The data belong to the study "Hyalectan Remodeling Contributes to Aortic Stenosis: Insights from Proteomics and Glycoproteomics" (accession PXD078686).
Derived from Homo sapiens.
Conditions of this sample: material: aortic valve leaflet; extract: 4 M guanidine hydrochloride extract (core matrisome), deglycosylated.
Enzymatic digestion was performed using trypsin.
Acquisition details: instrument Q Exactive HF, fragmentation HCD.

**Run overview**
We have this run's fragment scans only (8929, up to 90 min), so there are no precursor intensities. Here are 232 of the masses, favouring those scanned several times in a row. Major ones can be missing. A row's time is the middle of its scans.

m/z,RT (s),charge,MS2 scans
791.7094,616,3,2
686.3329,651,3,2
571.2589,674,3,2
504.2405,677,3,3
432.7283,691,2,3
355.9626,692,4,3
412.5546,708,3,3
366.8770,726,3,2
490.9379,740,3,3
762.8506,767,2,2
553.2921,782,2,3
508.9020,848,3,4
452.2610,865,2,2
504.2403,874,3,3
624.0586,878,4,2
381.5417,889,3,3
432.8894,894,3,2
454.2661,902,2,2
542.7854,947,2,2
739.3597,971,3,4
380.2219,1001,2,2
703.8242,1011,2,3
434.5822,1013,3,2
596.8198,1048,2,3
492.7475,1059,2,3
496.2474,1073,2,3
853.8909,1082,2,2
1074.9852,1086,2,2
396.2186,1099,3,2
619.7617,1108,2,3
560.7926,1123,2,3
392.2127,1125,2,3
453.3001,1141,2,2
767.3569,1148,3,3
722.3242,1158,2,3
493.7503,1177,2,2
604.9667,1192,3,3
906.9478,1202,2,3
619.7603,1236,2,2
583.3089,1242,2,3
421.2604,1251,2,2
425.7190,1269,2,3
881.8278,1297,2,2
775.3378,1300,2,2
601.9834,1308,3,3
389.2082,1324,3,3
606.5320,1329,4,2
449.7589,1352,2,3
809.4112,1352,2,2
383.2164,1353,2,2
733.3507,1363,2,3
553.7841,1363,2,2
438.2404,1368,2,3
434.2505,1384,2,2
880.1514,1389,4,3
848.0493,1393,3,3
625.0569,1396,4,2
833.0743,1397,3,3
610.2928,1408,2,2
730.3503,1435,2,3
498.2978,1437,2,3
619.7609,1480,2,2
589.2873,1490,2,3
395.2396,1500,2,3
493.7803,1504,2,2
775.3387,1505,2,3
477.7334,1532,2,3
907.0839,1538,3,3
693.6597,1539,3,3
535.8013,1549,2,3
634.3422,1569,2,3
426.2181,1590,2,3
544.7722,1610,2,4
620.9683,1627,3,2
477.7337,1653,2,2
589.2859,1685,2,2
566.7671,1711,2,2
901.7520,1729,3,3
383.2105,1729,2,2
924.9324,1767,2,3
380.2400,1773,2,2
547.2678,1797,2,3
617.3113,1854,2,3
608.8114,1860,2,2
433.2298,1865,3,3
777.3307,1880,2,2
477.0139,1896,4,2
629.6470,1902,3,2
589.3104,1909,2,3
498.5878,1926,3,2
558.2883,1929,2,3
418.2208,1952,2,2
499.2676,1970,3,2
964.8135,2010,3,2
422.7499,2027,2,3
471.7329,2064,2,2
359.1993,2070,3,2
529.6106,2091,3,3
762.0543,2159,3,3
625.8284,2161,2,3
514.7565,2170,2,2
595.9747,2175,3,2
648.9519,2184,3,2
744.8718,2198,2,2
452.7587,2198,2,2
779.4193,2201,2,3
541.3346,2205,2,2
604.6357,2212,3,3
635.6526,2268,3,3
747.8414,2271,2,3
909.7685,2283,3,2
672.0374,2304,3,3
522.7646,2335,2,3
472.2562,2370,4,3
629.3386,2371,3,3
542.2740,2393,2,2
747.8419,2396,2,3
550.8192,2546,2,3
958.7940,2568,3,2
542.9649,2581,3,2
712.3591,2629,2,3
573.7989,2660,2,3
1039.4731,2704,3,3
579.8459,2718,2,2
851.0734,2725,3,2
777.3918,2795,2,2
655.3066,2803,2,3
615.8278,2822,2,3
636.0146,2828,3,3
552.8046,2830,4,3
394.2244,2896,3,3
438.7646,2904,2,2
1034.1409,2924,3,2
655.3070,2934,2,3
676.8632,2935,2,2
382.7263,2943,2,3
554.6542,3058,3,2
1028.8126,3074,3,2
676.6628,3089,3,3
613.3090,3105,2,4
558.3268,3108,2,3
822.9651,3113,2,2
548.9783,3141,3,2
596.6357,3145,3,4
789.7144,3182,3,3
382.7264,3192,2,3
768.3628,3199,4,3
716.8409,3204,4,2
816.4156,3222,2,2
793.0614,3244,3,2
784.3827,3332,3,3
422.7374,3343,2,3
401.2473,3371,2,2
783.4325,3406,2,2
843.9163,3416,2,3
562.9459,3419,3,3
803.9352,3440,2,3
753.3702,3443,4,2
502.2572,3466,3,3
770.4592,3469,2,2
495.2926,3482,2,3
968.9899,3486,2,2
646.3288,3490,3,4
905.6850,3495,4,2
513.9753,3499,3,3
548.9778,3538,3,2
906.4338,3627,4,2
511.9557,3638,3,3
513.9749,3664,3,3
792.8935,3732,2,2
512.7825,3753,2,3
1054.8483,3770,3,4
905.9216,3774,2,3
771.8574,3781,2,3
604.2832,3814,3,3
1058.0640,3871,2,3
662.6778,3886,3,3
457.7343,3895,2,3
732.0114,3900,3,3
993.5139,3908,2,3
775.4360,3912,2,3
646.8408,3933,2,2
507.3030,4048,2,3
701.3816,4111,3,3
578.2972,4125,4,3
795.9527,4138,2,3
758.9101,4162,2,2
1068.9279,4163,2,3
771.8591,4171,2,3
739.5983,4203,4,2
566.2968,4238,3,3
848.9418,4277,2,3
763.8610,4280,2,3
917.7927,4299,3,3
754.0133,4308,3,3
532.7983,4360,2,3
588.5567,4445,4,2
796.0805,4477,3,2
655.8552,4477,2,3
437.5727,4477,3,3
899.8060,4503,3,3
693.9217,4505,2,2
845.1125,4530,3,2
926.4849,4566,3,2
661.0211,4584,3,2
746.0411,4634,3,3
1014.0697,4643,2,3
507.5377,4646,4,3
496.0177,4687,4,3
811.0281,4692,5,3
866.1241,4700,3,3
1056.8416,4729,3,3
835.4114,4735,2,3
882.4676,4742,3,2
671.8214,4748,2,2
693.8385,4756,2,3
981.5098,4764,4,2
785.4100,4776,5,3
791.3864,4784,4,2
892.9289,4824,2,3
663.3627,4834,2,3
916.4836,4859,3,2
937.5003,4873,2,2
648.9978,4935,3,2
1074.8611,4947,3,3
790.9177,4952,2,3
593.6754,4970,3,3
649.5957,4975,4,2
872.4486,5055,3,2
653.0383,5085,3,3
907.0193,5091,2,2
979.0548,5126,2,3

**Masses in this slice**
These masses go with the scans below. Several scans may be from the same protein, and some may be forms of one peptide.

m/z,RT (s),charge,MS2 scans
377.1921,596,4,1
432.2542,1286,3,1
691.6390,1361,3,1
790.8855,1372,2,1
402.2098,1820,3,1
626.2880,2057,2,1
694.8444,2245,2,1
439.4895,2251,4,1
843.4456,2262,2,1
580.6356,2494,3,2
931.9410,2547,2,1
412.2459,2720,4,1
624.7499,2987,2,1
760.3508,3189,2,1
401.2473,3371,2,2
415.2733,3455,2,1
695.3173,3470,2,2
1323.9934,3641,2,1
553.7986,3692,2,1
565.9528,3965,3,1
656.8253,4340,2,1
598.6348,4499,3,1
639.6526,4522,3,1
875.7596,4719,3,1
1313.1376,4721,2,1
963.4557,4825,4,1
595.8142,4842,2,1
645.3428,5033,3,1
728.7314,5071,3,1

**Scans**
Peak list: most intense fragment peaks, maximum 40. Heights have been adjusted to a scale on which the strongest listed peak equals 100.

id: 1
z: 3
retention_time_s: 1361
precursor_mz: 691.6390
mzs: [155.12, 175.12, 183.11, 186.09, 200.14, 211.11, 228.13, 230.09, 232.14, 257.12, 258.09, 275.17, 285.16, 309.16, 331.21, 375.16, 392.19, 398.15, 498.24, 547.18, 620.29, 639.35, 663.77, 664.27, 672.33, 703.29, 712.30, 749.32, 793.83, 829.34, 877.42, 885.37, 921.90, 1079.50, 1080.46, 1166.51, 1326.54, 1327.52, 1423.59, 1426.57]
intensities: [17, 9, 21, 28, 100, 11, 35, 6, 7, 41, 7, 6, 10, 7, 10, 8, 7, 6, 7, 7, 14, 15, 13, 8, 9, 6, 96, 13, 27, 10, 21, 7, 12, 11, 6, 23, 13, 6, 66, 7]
Candidate peptides:
#1 NLGQAYPC(cam)SSDKEC(cam)EVGR via the M+3 peak, probability 0.99
Source protein: Dickkopf-related protein 2 (DKK2, Q9UBU2)
Labelled peaks:
200.14 a2
712.30 y12^2+
1423.59 y12
257.12 int. GQA
228.13 b2
186.09 int. GQ
793.83 y13^2+
1166.51 y10
877.42 y7
620.29 y5
663.77 y11^2+
749.32 y6
1326.54 y11
921.90 y16^2+
1079.50 y9
211.11 b2-17
331.21 y3
285.16 b3
829.34 y14^2+
175.12 y1
375.16 y6^2+
232.14 y2
258.09 int. PC(cam)
547.18 int. PC(cam)SSD
703.29 y12-18^2+
230.09 int. PC(cam)-28

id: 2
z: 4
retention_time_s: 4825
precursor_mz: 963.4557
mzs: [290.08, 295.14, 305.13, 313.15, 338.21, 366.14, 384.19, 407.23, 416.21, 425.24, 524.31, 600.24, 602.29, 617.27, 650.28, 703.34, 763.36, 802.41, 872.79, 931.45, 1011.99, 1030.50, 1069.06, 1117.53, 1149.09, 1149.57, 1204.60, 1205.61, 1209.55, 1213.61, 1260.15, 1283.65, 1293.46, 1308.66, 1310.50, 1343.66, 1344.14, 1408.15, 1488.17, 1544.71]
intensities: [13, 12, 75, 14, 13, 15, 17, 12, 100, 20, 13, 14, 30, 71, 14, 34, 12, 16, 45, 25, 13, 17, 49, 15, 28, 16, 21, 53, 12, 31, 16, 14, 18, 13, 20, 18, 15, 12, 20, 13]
Candidate peptides:
#1 IIDGGSGYLC(cam)EMEPVAHFGLGKDEASSVEVTWPDGK, probability 0.90
Source protein: Cartilage acidic protein 1 (CRTAC1, Q9NQ79)
Labelled peaks:
416.21 y4
703.34 y6
1213.61 y23^2+
602.29 y5
931.45 y8
1204.60 y11
1488.17 y27^2+
1343.66 y25^2+
1030.50 y9
802.41 y7
1544.71 y28^2+
763.36 b8
1408.15 y26^2+

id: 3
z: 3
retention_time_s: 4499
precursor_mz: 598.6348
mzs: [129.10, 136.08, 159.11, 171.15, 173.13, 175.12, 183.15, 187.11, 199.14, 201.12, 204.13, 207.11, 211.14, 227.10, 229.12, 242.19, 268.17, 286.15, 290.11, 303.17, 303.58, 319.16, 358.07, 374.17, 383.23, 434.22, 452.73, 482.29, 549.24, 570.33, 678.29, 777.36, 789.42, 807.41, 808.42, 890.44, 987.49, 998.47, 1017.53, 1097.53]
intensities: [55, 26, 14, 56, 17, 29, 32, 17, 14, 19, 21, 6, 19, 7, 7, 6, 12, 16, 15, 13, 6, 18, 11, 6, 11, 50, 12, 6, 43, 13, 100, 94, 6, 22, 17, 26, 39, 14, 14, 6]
Candidate peptides:
#1 LKSW(ox)FEPLVEDMQR, probability 0.70
Source protein: Apolipoprotein E (APOE, P02649), if the peptide is right
Labelled peaks:
678.29 y5
777.36 y6
434.22 y3
549.24 y4
987.49 y8
183.15 int. PL-28
175.12 y1
890.44 y7
807.41 b6
211.14 int. PL
201.12 int. VE-28
286.15 y2-17
290.11 int. SW(ox)
303.17 y2
452.73 b7^2+
227.10 int. EP
229.12 int. VE
374.17 int. FEP
242.19 b2

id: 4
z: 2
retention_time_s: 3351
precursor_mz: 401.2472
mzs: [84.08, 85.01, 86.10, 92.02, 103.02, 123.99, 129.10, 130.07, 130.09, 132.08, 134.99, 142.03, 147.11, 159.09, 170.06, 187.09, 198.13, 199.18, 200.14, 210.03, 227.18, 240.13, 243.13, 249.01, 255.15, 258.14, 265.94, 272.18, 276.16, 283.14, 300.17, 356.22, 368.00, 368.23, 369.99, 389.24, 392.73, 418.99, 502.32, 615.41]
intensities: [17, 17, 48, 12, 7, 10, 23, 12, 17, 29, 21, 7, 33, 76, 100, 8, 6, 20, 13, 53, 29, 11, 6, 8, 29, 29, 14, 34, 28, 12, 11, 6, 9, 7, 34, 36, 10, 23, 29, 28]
Candidate peptides:
#1 GNKLLEK, probability 0.98
Source protein: Ribosomal RNA processing protein 1 homolog B (RRP1B, Q14684)
Labelled peaks:
86.10 immonium L/I
389.24 y3
147.11 y1
502.32 y4
258.14 y2-18
276.16 y2
129.10 y1-18
130.09 y1-17
84.08 immonium K-17
392.73 precursor-17^2+
356.22 int. LLE

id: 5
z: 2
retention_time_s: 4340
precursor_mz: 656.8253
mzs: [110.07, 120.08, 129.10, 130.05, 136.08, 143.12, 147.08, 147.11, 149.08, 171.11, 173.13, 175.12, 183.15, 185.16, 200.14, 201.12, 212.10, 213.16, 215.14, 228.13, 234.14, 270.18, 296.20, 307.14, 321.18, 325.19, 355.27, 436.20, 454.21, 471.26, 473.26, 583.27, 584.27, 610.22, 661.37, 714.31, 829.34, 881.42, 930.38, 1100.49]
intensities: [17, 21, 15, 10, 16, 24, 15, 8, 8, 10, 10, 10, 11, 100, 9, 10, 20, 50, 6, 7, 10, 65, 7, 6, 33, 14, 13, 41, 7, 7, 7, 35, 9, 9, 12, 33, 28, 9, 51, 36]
Candidate peptides:
#1 VLGITDMFDSSK, probability 0.99
Source protein: Glia-derived nexin (SERPINE2, P07093)
Labelled peaks:
185.16 a2
270.18 b3
930.38 y8
213.16 b2
436.20 y4
1100.49 y10
583.27 y5
321.18 y3
714.31 y6
829.34 y7
143.12 int. LG-28
120.08 immonium F
129.10 y1-18
171.11 int. LG
234.14 y2
147.11 y1
215.14 int. IT

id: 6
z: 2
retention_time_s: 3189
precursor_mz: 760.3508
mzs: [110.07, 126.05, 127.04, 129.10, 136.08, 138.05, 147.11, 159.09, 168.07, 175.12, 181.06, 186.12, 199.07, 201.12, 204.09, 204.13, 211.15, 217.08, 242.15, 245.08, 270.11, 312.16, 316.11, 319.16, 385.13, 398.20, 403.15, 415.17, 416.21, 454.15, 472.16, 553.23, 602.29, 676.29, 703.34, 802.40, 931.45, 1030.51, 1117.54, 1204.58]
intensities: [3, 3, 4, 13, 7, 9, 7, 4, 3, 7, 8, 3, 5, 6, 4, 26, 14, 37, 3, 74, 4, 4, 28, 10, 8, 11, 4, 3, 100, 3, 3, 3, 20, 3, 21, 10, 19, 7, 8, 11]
Against scan 2, the neutral mass is about 2331.11 Da lighter. The peaks in common include scan 2's y4, y5, y6, y7, y8, y9 and y11.
Candidate peptides:
#1 DEASSVEVTWPDGK, probability 0.99
Source protein: Cartilage acidic protein 1 (CRTAC1, Q9NQ79)
Labelled peaks:
416.21 y4
245.08 b2
217.08 a2
316.11 b3
204.13 y2
703.34 y6
602.29 y5
931.45 y8
129.10 y1-18
398.20 y4-18
1204.58 y11
802.40 y7
319.16 y3
385.13 b4-18
1117.54 y10
1030.51 y9
147.11 y1
201.12 int. VT
270.11 int. PDG
159.09 immonium W
403.15 b4
472.16 b5-18
186.12 y2-18

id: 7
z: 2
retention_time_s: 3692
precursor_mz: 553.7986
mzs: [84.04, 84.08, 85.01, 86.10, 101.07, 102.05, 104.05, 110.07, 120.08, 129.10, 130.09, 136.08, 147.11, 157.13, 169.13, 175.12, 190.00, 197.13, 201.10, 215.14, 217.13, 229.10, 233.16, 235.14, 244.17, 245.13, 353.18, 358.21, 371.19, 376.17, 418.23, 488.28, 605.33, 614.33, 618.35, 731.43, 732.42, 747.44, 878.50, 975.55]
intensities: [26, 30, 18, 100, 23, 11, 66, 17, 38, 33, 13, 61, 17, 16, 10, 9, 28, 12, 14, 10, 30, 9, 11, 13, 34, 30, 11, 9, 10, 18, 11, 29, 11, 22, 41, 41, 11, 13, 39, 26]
Candidate peptides:
#1 MPFLSISSPK, probability 0.99
Source protein: Neuroblast differentiation-associated protein AHNAK (AHNAK, Q09666)
Labelled peaks:
86.10 immonium L/I
104.05 immonium M
618.35 y6
731.43 y7
878.50 y8
120.08 immonium F
244.17 y2
129.10 y1-18
217.13 int. PF-28
245.13 int. PF
84.08 immonium K-17
488.28 y9^2+
975.55 y9
376.17 b3
147.11 y1
201.10 a2
130.09 y1-17
418.23 y4
358.21 int. PFL
229.10 b2

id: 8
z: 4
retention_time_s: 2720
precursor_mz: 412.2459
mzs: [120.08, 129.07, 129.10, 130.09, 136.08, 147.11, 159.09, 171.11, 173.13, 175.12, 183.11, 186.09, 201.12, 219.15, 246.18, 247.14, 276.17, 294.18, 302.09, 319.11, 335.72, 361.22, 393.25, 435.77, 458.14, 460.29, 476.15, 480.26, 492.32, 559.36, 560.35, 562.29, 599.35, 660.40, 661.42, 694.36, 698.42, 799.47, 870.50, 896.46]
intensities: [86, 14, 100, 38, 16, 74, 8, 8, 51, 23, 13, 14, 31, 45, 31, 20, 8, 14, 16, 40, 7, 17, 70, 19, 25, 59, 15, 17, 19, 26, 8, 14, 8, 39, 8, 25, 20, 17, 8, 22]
Candidate peptides:
#1 KNKDIVTVANAVFVK, probability 0.99
Source protein: Glia-derived nexin (SERPINE2, P07093)
Labelled peaks:
129.10 y1-18
120.08 immonium F
147.11 y1
393.25 y3
130.09 y1-17
246.18 y2
698.42 b6
492.32 y4
799.47 b7
599.35 b5

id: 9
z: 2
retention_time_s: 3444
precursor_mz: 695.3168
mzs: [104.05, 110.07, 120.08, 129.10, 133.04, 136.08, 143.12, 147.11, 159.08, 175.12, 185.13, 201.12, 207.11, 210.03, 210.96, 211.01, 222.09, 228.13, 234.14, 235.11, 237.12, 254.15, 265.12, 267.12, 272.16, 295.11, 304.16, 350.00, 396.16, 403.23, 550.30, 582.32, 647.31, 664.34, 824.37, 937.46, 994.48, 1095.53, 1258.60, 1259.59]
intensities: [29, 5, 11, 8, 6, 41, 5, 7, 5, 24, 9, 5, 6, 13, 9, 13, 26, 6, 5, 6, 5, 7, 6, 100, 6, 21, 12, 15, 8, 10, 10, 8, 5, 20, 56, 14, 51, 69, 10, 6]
Candidate peptides:
#1 MYTGLC(cam)NFVER, probability 0.99
Source protein: Metalloproteinase inhibitor 3 (TIMP3, P35625)
Labelled peaks:
267.12 a2
1095.53 y9
824.37 y6
994.48 y8
136.08 immonium Y
104.05 immonium M
175.12 y1
295.11 b2
664.34 y5
937.46 y7
304.16 y2
120.08 immonium F
1258.60 y10
403.23 y3
550.30 y4
396.16 b3
254.15 int. TGL-18
133.04 immonium C(cam)
265.12 int. YT
272.16 int. TGL
237.12 int. YT-28
159.08 int. TG
647.31 y5-17

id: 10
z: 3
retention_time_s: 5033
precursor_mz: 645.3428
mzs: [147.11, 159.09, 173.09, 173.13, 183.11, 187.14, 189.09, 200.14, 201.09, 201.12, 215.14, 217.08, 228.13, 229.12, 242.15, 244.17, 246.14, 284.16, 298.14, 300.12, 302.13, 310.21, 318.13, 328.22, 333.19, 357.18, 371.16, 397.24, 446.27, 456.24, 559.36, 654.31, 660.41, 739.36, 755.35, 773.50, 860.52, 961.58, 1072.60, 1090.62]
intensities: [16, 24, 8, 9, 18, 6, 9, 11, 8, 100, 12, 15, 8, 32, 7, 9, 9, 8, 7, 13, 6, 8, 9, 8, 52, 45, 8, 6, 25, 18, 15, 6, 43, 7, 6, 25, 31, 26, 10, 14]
Candidate peptides:
#1 DLQVSETAETSLTLLWK, probability 0.99
Source protein: Tenascin (TNC, P24821)
Labelled peaks:
201.12 a2
333.19 y2
357.18 b3
660.41 y5
229.12 b2
860.52 y7
961.58 y8
773.50 y6
446.27 y3
159.09 immonium W
456.24 b4
147.11 y1
559.36 y4
217.08 int. SE
1090.62 y9
300.12 int. SET-18
215.14 int. LT
200.14 int. QV-28
1072.60 y9-18
189.09 int. TS
318.13 int. SET
328.22 int. LTL
173.09 int. TA
201.09 int. AE
310.21 int. LTL-18
228.13 int. QV
242.15 int. LQ
755.35 b7-18
302.13 int. ETA
187.14 int. LT-28
654.31 b6-18

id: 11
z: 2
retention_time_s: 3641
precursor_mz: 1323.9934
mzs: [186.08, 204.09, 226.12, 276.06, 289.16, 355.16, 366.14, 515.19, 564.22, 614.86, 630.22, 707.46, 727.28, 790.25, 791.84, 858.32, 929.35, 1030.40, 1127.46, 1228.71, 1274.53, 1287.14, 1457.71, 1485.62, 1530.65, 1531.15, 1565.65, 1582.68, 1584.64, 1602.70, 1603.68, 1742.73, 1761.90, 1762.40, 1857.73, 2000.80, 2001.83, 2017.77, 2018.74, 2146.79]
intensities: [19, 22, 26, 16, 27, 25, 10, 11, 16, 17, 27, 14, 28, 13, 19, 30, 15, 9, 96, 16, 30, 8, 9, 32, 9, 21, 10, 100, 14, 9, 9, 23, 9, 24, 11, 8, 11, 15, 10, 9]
Candidate peptides:
#1 DC(cam)PQEC(cam)DC(cam)PPNFPTAMYC(cam)DNR, probability 0.99
Source protein: Fibromodulin (FMOD, Q06828)
Labelled peaks:
1582.68 y13
1127.46 y9
1485.62 y12
1274.53 y10
858.32 y6
727.28 y5
630.22 b5
289.16 y2
226.12 int. PQ
355.16 int. PQE
791.84 y13^2+
276.06 b2
564.22 y4
929.35 y7
2017.77 y16
790.25 b6
1857.73 y15
515.19 int. C(cam)PQE
1565.65 y13-17
2146.79 y17
1030.40 y8

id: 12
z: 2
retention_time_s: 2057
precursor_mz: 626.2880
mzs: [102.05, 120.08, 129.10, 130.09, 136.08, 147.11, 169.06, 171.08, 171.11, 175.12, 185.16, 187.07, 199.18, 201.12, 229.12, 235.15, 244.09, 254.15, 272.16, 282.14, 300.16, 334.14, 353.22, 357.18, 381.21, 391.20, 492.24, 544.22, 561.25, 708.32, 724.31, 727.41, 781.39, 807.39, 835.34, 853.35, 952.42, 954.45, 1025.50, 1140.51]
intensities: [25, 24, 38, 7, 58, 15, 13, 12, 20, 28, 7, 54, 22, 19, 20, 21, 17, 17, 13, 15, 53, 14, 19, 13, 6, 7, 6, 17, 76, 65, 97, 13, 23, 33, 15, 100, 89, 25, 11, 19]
Candidate peptides:
#1 EGIVEYPRC(cam)E, probability 0.99
Source protein: Complement factor H-related protein 3 (CFHR3, Q02985) (or a close relative)
Labelled peaks:
853.35 y6
724.31 y5
952.42 y7
561.25 y4
136.08 immonium Y
187.07 b2
300.16 b3
102.05 a1
229.12 int. VE
171.11 int. GI
201.12 int. VE-28
544.22 y4-17
282.14 b3-18
835.34 y6-18
272.16 a3
169.06 b2-18
381.21 b4-18

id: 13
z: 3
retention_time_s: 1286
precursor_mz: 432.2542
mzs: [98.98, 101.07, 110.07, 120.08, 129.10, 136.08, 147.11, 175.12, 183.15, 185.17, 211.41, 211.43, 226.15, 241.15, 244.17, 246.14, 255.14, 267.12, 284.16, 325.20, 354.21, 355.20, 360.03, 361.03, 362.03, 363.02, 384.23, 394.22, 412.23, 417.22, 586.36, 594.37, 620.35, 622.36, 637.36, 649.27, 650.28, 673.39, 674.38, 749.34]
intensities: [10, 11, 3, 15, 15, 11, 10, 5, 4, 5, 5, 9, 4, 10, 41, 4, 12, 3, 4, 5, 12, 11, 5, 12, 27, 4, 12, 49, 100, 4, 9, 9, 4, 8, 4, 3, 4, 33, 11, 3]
Candidate peptides:
#1 RPASPISTIQPK, probability 0.99
Source protein: Complement component C8 gamma chain (C8G, P07360)
Labelled peaks:
412.23 b4
394.22 b4-18
244.17 y2
673.39 y6
129.10 y1-18
384.23 a4
354.21 y3-18
255.14 b5^2+
101.07 immonium Q
147.11 y1
586.36 y5
594.37 a6
622.36 b6
325.20 b3
246.14 b5-18^2+
226.15 y2-18

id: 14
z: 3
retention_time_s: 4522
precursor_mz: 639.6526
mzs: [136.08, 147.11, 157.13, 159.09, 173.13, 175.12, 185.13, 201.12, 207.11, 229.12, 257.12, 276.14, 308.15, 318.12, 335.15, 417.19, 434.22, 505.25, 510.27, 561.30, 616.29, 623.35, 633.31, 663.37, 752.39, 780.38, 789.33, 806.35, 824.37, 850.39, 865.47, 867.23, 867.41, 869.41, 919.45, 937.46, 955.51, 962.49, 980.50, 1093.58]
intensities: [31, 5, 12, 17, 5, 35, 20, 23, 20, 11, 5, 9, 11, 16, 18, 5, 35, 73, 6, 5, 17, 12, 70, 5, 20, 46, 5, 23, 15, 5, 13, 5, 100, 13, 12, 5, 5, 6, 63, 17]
Candidate peptides:
#1 LGYNAN(deam)TSILSFQAVC(cam)R via the M+2 peak, probability 0.50
#2 LGYN(deam)ANTSILSFQAVC(cam)R via the M+2 peak, probability 0.40
Source protein: Complement factor H-related protein 3 (CFHR3, Q02985)
Labelled peaks, assuming the first:
867.41 y7
505.25 y4
633.31 y5
980.50 y8
780.38 y6
434.22 y3
175.12 y1
136.08 immonium Y
201.12 int. SI
335.15 y2
616.29 y5-17
1093.58 y9
318.12 y2-17
276.14 int. FQ
962.49 y8-18
173.13 int. SI-28
850.39 y7-17
417.19 y3-17

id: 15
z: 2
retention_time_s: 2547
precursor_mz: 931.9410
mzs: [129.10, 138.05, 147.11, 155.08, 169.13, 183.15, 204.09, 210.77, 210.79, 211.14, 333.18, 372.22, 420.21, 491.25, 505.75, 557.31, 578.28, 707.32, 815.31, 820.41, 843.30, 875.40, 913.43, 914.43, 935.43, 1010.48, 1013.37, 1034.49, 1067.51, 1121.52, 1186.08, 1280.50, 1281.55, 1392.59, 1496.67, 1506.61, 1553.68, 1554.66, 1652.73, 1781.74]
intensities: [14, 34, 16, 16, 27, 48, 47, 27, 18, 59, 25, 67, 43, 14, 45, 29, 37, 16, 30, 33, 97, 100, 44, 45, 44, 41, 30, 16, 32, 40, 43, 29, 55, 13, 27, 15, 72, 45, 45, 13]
Candidate peptides:
#1 LPVGSQC(cam)SVDLESASGEK, probability 0.99
Source protein: Tenascin (TNC, P24821)
Labelled peaks:
875.40 y17^2+
1553.68 y15
211.14 b2
1281.55 y12
183.15 a2
1652.73 y16
935.43 y9
420.21 y4
1121.52 y11
578.28 y6
820.41 y8
1496.67 y14
333.18 y3
1034.49 y10
707.32 y7
147.11 y1
491.25 y5
129.10 y1-18
1392.59 y13-17

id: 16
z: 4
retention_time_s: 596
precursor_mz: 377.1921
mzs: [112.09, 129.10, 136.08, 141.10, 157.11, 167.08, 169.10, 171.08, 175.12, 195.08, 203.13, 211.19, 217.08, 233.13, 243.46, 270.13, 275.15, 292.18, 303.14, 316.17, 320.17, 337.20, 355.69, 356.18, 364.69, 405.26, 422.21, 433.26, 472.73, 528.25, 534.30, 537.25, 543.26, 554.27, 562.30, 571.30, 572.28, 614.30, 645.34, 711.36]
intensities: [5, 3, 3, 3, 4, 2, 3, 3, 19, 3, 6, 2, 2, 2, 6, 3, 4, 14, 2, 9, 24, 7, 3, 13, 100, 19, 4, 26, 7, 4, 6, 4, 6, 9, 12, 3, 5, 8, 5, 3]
Candidate peptides:
#1 RYIETDPANRDR, probability 0.99
Source protein: Gelsolin (GSN, P06396)
Labelled peaks:
364.69 y6^2+
433.26 b3
320.17 b2
405.26 a3
175.12 y1
292.18 a2
356.18 y6-17^2+
562.30 b4
554.27 int. PANRD
316.17 y5^2+
614.30 y5-17
472.73 y8^2+
543.26 y4-17
534.30 a4
243.46 y6^3+
112.09 immonium R-17
645.34 b5-18
422.21 y7^2+
528.25 y9-18^2+
157.11 y1-18
136.08 immonium Y
141.10 int. PA-28
355.69 y6-18^2+
711.36 y6-17
169.10 int. PA
217.08 int. TD
303.14 b2-17

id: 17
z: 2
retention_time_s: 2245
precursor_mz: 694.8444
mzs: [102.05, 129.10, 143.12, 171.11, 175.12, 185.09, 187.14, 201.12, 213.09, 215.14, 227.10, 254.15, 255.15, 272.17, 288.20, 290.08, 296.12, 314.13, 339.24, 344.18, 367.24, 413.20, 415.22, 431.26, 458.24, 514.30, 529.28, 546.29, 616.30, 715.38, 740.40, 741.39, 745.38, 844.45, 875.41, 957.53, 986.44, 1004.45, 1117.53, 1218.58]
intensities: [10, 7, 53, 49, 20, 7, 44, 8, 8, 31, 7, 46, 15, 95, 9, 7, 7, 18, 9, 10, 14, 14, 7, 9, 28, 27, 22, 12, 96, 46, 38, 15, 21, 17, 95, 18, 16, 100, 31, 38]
Candidate peptides:
#1 AVTLEC(cam)VSAGEPR, probability 0.99
Source protein: Basement membrane-specific heparan sulfate proteoglycan core protein (HSPG2, P98160)
Labelled peaks:
1004.45 y9
616.30 y6
272.17 y2
875.41 y8
143.12 a2
171.11 b2
715.38 y7
254.15 b3-18
187.14 int. TL-28
1218.58 y11
1117.53 b11
215.14 int. TL
458.24 y4
529.28 y5
175.12 y1
986.44 y9-18
255.15 y2-17
367.24 b4-18
102.05 immonium E
344.18 int. TLE
201.12 int. VT
227.10 int. EP
290.08 int. EC(cam)

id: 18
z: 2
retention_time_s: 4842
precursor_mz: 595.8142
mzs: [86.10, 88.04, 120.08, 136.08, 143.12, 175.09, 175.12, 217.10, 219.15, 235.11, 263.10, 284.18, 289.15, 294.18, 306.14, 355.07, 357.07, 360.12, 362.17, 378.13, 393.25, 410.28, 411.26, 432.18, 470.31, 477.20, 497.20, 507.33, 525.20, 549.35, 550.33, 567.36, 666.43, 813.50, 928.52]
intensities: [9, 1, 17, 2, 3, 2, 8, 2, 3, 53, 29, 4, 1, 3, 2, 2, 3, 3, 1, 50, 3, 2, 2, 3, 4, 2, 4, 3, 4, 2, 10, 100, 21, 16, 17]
Candidate peptides:
#1 DFDFVPPVVR, probability 0.99
Source protein: Complement C3 (C3, P01024)
Labelled peaks:
567.36 y5
235.11 a2
378.13 b3
263.10 b2
666.43 y6
120.08 immonium F
928.52 y8
813.50 y7
550.33 y5-17
175.12 y1
470.31 y4
284.18 y5^2+
525.20 b4
497.20 a4
360.12 b3-18
393.25 int. VPPV
294.18 int. VPP
362.17 int. DFV
88.04 a1

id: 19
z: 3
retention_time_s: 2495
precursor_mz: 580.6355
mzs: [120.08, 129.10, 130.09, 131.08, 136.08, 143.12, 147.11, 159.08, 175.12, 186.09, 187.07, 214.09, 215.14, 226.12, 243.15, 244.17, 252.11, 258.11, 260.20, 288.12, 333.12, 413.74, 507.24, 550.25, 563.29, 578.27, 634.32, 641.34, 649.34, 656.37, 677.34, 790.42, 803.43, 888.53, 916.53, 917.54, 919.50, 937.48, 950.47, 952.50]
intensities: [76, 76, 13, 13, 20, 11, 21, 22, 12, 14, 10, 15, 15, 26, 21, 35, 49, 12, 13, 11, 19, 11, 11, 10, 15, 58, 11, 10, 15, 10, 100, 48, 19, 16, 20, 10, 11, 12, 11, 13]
Candidate peptides:
#1 HNPTGAVLFM(ox)GQINKP, probability 0.99
Source protein: Glia-derived nexin (SERPINE2, P07093)
Labelled peaks:
677.34 b7
120.08 immonium F
578.27 b6
252.11 b2
790.42 b8
244.17 y2
159.08 int. TG
243.15 int. NK
333.12 int. M(ox)GQ
649.34 a7
186.09 int. GQ
131.08 int. TG-28
937.48 b9
507.24 b5
950.47 y8
656.37 y6

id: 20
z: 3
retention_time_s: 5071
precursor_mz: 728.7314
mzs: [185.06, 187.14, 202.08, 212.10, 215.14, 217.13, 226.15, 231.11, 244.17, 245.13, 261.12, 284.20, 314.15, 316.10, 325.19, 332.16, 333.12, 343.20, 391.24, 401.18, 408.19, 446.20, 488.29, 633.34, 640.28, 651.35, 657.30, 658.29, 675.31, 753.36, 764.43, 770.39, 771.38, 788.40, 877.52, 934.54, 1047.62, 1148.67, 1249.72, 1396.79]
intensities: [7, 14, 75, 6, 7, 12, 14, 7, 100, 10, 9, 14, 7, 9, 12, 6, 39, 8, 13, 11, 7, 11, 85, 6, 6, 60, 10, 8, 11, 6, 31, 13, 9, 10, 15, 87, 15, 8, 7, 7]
Candidate peptides:
#1 SNMIQTIFTTIGLLYPFPK, probability 0.99
Source protein: Tenascin (TNC, P24821)
Labelled peaks:
244.17 y2
934.54 y8
488.29 y4
202.08 b2
651.35 y5
333.12 b3
764.43 y6
877.52 y7
1047.62 y9
187.14 int. TI-28
226.15 y2-18
284.20 int. IGL
391.24 y3
770.39 b7-18
217.13 int. MI-28
325.19 int. IQT-18
446.20 b4
675.31 b6
245.13 int. MI
657.30 b6-18
788.40 b7
261.12 int. YP
316.10 b3-17
1148.67 y10
658.29 b6-17
343.20 int. IQT
185.06 b2-17
215.14 int. TI
1249.72 y11
408.19 int. YPF
1396.79 y12

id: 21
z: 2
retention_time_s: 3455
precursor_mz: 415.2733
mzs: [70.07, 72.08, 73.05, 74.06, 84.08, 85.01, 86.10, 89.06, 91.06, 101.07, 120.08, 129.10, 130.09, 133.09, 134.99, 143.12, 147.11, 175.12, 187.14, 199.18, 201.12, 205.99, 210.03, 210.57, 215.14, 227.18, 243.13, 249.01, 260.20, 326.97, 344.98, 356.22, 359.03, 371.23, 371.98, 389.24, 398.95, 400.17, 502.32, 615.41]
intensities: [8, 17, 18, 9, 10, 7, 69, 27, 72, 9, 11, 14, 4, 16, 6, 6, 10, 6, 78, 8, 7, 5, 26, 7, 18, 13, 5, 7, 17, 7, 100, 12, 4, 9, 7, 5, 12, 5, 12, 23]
Candidate peptides:
#1 ITLLELK, probability 0.80
#2 ILTIEIK, probability 0.15
Source protein: THAP domain-containing protein 5 (THAP5, Q7Z6K1), if the peptide is right
Labelled peaks, assuming the first:
187.14 a2
86.10 immonium L/I
615.41 y5
215.14 b2
260.20 y2
129.10 y1-18
356.22 int. LLE
502.32 y4
147.11 y1
84.08 immonium K-17
74.06 immonium T
371.23 y3-18
389.24 y3
130.09 y1-17

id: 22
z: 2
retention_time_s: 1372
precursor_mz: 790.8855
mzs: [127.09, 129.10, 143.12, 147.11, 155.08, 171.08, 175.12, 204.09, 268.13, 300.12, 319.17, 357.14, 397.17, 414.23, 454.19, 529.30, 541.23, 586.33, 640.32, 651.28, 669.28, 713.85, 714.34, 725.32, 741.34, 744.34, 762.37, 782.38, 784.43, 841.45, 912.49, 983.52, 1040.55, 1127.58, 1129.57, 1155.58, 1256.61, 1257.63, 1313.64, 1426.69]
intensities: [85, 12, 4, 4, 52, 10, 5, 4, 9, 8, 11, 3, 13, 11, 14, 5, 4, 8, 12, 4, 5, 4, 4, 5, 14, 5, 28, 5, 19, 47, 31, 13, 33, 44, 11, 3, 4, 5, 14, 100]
Candidate peptides: unidentified

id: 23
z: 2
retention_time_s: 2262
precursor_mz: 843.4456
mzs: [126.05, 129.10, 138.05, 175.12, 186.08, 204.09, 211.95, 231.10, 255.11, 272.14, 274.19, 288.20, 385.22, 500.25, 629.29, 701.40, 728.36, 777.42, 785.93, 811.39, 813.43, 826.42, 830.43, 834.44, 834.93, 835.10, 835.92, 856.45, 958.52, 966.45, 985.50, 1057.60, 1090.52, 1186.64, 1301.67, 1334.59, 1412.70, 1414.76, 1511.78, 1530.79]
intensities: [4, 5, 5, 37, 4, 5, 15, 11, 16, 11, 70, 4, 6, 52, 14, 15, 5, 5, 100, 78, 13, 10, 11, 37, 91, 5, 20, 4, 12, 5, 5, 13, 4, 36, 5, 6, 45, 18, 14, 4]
Candidate peptides:
#1 DRLDEVKEQVAEVR, probability 0.99
Source protein: Apolipoprotein E (APOE, P02649)
Labelled peaks:
785.93 y13^2+
834.93 precursor-17^2+
274.19 y2
500.25 b4
1412.70 b12
175.12 y1
834.44 precursor-18^2+
1186.64 y10
1414.76 y12
255.11 b2-17
701.40 y6
1511.78 b13
629.29 b5
1057.60 y9
958.52 y8
272.14 b2
830.43 y7
385.22 b3
728.36 b6
777.42 y13-17^2+
1301.67 y11
985.50 b8
856.45 b7

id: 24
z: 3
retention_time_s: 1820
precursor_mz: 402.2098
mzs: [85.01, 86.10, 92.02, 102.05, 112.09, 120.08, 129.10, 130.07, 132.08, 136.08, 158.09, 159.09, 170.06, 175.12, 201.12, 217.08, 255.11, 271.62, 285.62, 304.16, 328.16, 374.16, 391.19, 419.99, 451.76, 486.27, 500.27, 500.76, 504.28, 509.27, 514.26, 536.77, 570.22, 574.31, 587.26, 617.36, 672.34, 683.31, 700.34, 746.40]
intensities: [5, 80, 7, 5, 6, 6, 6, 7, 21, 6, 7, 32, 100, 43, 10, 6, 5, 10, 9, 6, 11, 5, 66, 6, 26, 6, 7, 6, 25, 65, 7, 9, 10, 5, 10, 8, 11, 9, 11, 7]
Candidate peptides:
#1 WDRELISER via the M+1 peak, probability 0.90
Source protein: Hemopexin (HPX, P02790)
Labelled peaks:
86.10 immonium L/I
391.19 y3
509.27 y8^2+
175.12 y1
159.09 immonium W
451.76 y7^2+
504.28 y4
672.34 a5
700.34 b5
587.26 b4
201.12 int. IS
285.62 b4-17^2+
683.31 b5-17
617.36 y5
158.09 y1-17
500.27 y8-18^2+
514.26 int. DREL
746.40 y6
500.76 y8-17^2+
486.27 y4-18
112.09 immonium R-17
304.16 y2
217.08 int. SE
102.05 immonium E
374.16 y3-17

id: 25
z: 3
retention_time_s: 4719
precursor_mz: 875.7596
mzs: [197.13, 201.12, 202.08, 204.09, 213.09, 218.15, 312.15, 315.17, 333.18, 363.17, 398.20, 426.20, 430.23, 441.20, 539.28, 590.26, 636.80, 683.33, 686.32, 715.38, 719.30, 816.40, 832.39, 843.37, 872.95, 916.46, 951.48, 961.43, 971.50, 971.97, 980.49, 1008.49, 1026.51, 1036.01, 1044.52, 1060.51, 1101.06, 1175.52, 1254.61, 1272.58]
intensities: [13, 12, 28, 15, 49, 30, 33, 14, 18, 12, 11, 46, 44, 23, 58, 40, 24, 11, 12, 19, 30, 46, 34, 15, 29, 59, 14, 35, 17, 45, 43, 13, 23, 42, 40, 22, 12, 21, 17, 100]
Candidate peptides:
#1 LEGDLTGPSVGVEVPDVELEC(cam)PDAK, probability 0.99
Source protein: Neuroblast differentiation-associated protein AHNAK (AHNAK, Q09666)
Labelled peaks:
1272.58 y11
213.09 int. PD
430.23 y4
590.26 y5
961.43 y8
832.39 y7
312.15 int. VPD
719.30 y6
218.15 y2
636.80 y11^2+
441.20 int. EVPD
1026.51 b11
1060.51 y9
1175.52 y10
333.18 y3
1254.61 b13
315.17 y3-18
951.48 b10-18
1008.49 b11-18
197.13 int. VP
201.12 y2-17
686.32 b7
683.33 int. PDVELE

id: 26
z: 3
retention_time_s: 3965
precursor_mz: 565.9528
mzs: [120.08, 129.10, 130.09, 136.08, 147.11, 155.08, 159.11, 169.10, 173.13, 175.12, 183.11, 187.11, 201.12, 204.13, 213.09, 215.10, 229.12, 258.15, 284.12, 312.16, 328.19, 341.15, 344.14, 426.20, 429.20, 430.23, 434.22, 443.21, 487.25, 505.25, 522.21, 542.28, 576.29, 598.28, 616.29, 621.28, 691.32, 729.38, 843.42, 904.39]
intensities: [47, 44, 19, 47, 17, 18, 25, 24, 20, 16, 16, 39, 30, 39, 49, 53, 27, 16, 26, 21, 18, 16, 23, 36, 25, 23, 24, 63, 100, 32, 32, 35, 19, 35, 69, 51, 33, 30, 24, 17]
Candidate peptides: not identified

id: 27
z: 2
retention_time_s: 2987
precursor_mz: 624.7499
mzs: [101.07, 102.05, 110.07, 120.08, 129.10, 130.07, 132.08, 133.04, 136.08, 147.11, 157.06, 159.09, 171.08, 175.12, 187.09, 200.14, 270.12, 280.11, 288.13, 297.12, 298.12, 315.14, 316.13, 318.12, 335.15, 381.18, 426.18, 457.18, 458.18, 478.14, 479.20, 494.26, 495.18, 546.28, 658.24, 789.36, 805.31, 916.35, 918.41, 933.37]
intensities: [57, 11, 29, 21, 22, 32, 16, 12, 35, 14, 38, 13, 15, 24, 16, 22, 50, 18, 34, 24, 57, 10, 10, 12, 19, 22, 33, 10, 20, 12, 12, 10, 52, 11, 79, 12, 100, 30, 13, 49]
Candidate peptides:
#1 EWQFYC(cam)C(cam)R, probability 0.99
Source protein: Dermatopontin (DPT, Q07507)
Labelled peaks:
805.31 y5
658.24 y4
101.07 immonium Q
298.12 b2-18
495.18 y3
933.37 y6
136.08 immonium Y
288.13 a2
426.18 b3-18
916.35 y6-17
175.12 y1
120.08 immonium F
335.15 y2
159.09 immonium W
318.12 y2-17
133.04 immonium C(cam)
102.05 a1
316.13 b2

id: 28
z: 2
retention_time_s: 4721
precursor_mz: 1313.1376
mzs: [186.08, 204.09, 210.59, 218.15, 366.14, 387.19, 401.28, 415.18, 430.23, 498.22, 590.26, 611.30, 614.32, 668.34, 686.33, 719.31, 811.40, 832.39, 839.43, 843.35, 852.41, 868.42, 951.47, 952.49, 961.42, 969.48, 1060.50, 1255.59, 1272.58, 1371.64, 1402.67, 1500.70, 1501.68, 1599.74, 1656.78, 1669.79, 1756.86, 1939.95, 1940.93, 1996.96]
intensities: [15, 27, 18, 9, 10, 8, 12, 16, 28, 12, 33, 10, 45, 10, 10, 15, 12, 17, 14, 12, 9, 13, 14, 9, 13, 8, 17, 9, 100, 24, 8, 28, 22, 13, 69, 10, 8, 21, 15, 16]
Same neutral mass as scan 25, in a different charge state and at about the same time. Shared peaks include that scan's y2, y4, y5, y6, y7, y8, y9 and y11.
Candidate peptides:
#1 LEGDLTGPSVGVEVPDVELEC(cam)PDAK, probability 0.99
Source protein: Neuroblast differentiation-associated protein AHNAK (AHNAK, Q09666)
Labelled peaks:
1272.58 y11
1656.78 y15
590.26 y5
430.23 y4
1500.70 y13
1371.64 y12
1939.95 y18
832.39 y7
1060.50 y9
1996.96 y19
415.18 b4
719.31 y6
951.47 b10-18
1599.74 y14
961.42 y8
668.34 b7-18
611.30 b6-18
686.33 b7
852.41 b9-18
218.15 y2
969.48 b10
387.19 a4

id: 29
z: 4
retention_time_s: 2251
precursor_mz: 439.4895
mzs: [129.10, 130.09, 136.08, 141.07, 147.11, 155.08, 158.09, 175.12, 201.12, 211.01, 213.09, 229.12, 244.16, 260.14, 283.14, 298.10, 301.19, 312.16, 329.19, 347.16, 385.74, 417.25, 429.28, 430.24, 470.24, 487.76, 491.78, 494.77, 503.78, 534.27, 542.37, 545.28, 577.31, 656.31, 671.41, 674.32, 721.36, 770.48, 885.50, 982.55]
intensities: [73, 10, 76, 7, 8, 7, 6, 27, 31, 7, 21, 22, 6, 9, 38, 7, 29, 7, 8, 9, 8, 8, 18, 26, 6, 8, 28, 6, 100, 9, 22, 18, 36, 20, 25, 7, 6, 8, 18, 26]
Candidate peptides:
#1 VEGEMKVPDVEIKGPK, probability 0.99
Source protein: Neuroblast differentiation-associated protein AHNAK (AHNAK, Q09666)
Labelled peaks:
129.10 y1-18
201.12 a2
301.19 y3
491.78 y9^2+
982.55 y9
671.41 y6
542.37 y5
229.12 b2
656.31 b6-18
429.28 y4
885.50 y8
130.09 y1-17
534.27 b10-17^2+
770.48 y7
385.74 y7^2+
147.11 y1
674.32 b6
244.16 y2

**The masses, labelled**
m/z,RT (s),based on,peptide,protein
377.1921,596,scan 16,RYIETDPANRDR,GSN
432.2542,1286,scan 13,RPASPISTIQPK,C8G
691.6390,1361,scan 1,NLGQAYPC(cam)SSDKEC(cam)EVGR via the M+3 peak,DKK2
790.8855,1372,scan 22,unknown,-
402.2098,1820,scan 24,WDRELISER via the M+1 peak,HPX
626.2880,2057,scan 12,EGIVEYPRC(cam)E,CFHR3 (or a close relative)
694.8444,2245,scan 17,AVTLEC(cam)VSAGEPR,HSPG2
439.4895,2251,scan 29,VEGEMKVPDVEIKGPK,AHNAK
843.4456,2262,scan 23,DRLDEVKEQVAEVR,APOE
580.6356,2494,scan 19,HNPTGAVLFM(ox)GQINKP,SERPINE2
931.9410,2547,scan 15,LPVGSQC(cam)SVDLESASGEK,TNC
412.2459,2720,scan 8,KNKDIVTVANAVFVK,SERPINE2
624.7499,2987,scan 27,EWQFYC(cam)C(cam)R,DPT
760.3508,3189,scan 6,DEASSVEVTWPDGK,CRTAC1
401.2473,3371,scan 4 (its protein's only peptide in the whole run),GNKLLEK,RRP1B (rests on one peptide)
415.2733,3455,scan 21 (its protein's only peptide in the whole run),ITLLELK (uncertain),"THAP5, if the peptide is right (rests on one peptide)"
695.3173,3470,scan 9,MYTGLC(cam)NFVER,TIMP3
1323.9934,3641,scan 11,DC(cam)PQEC(cam)DC(cam)PPNFPTAMYC(cam)DNR,FMOD
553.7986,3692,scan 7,MPFLSISSPK,AHNAK
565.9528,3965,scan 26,unknown,-
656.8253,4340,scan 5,VLGITDMFDSSK,SERPINE2
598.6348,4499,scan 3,LKSW(ox)FEPLVEDMQR (uncertain),"APOE, if the peptide is right"
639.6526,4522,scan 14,LGYNAN(deam)TSILSFQAVC(cam)R via the M+2 peak (uncertain),CFHR3
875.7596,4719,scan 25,LEGDLTGPSVGVEVPDVELEC(cam)PDAK,AHNAK
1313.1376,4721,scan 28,LEGDLTGPSVGVEVPDVELEC(cam)PDAK,AHNAK
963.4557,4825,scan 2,IIDGGSGYLC(cam)EMEPVAHFGLGKDEASSVEVTWPDGK,CRTAC1
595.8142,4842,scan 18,DFDFVPPVVR,C3
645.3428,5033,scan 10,DLQVSETAETSLTLLWK,TNC
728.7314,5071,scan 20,SNMIQTIFTTIGLLYPFPK,TNC

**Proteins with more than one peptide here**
- Scans 2 and 6: 2 peptides of Cartilage acidic protein 1 (CRTAC1, Q9NQ79). These scans cover residues 476-511 of its 661 residues.
- Scans 5, 8 and 19: 3 peptides of Glia-derived nexin (SERPINE2, P07093). These scans cover residues 103-117, 310-321 and 383-398 of its 398 residues.
- Scans 7, 25, 28 and 29: 3 peptides of Neuroblast differentiation-associated protein AHNAK (AHNAK, Q09666). These scans cover residues 1220-1235, 1880-1904 and 3405-3414 of its 5890 residues.
- Scans 10, 15 and 20: 3 peptides of Tenascin (TNC, P24821). These scans cover residues 58-75, 990-1006 and 1964-1982 of its 2201 residues.
- Scans 12 and 14: 2 peptides of Complement factor H-related protein 3 (CFHR3, Q02985). These scans cover residues 304-330 of its 330 residues. 1 of the peptides could also come from a close relative.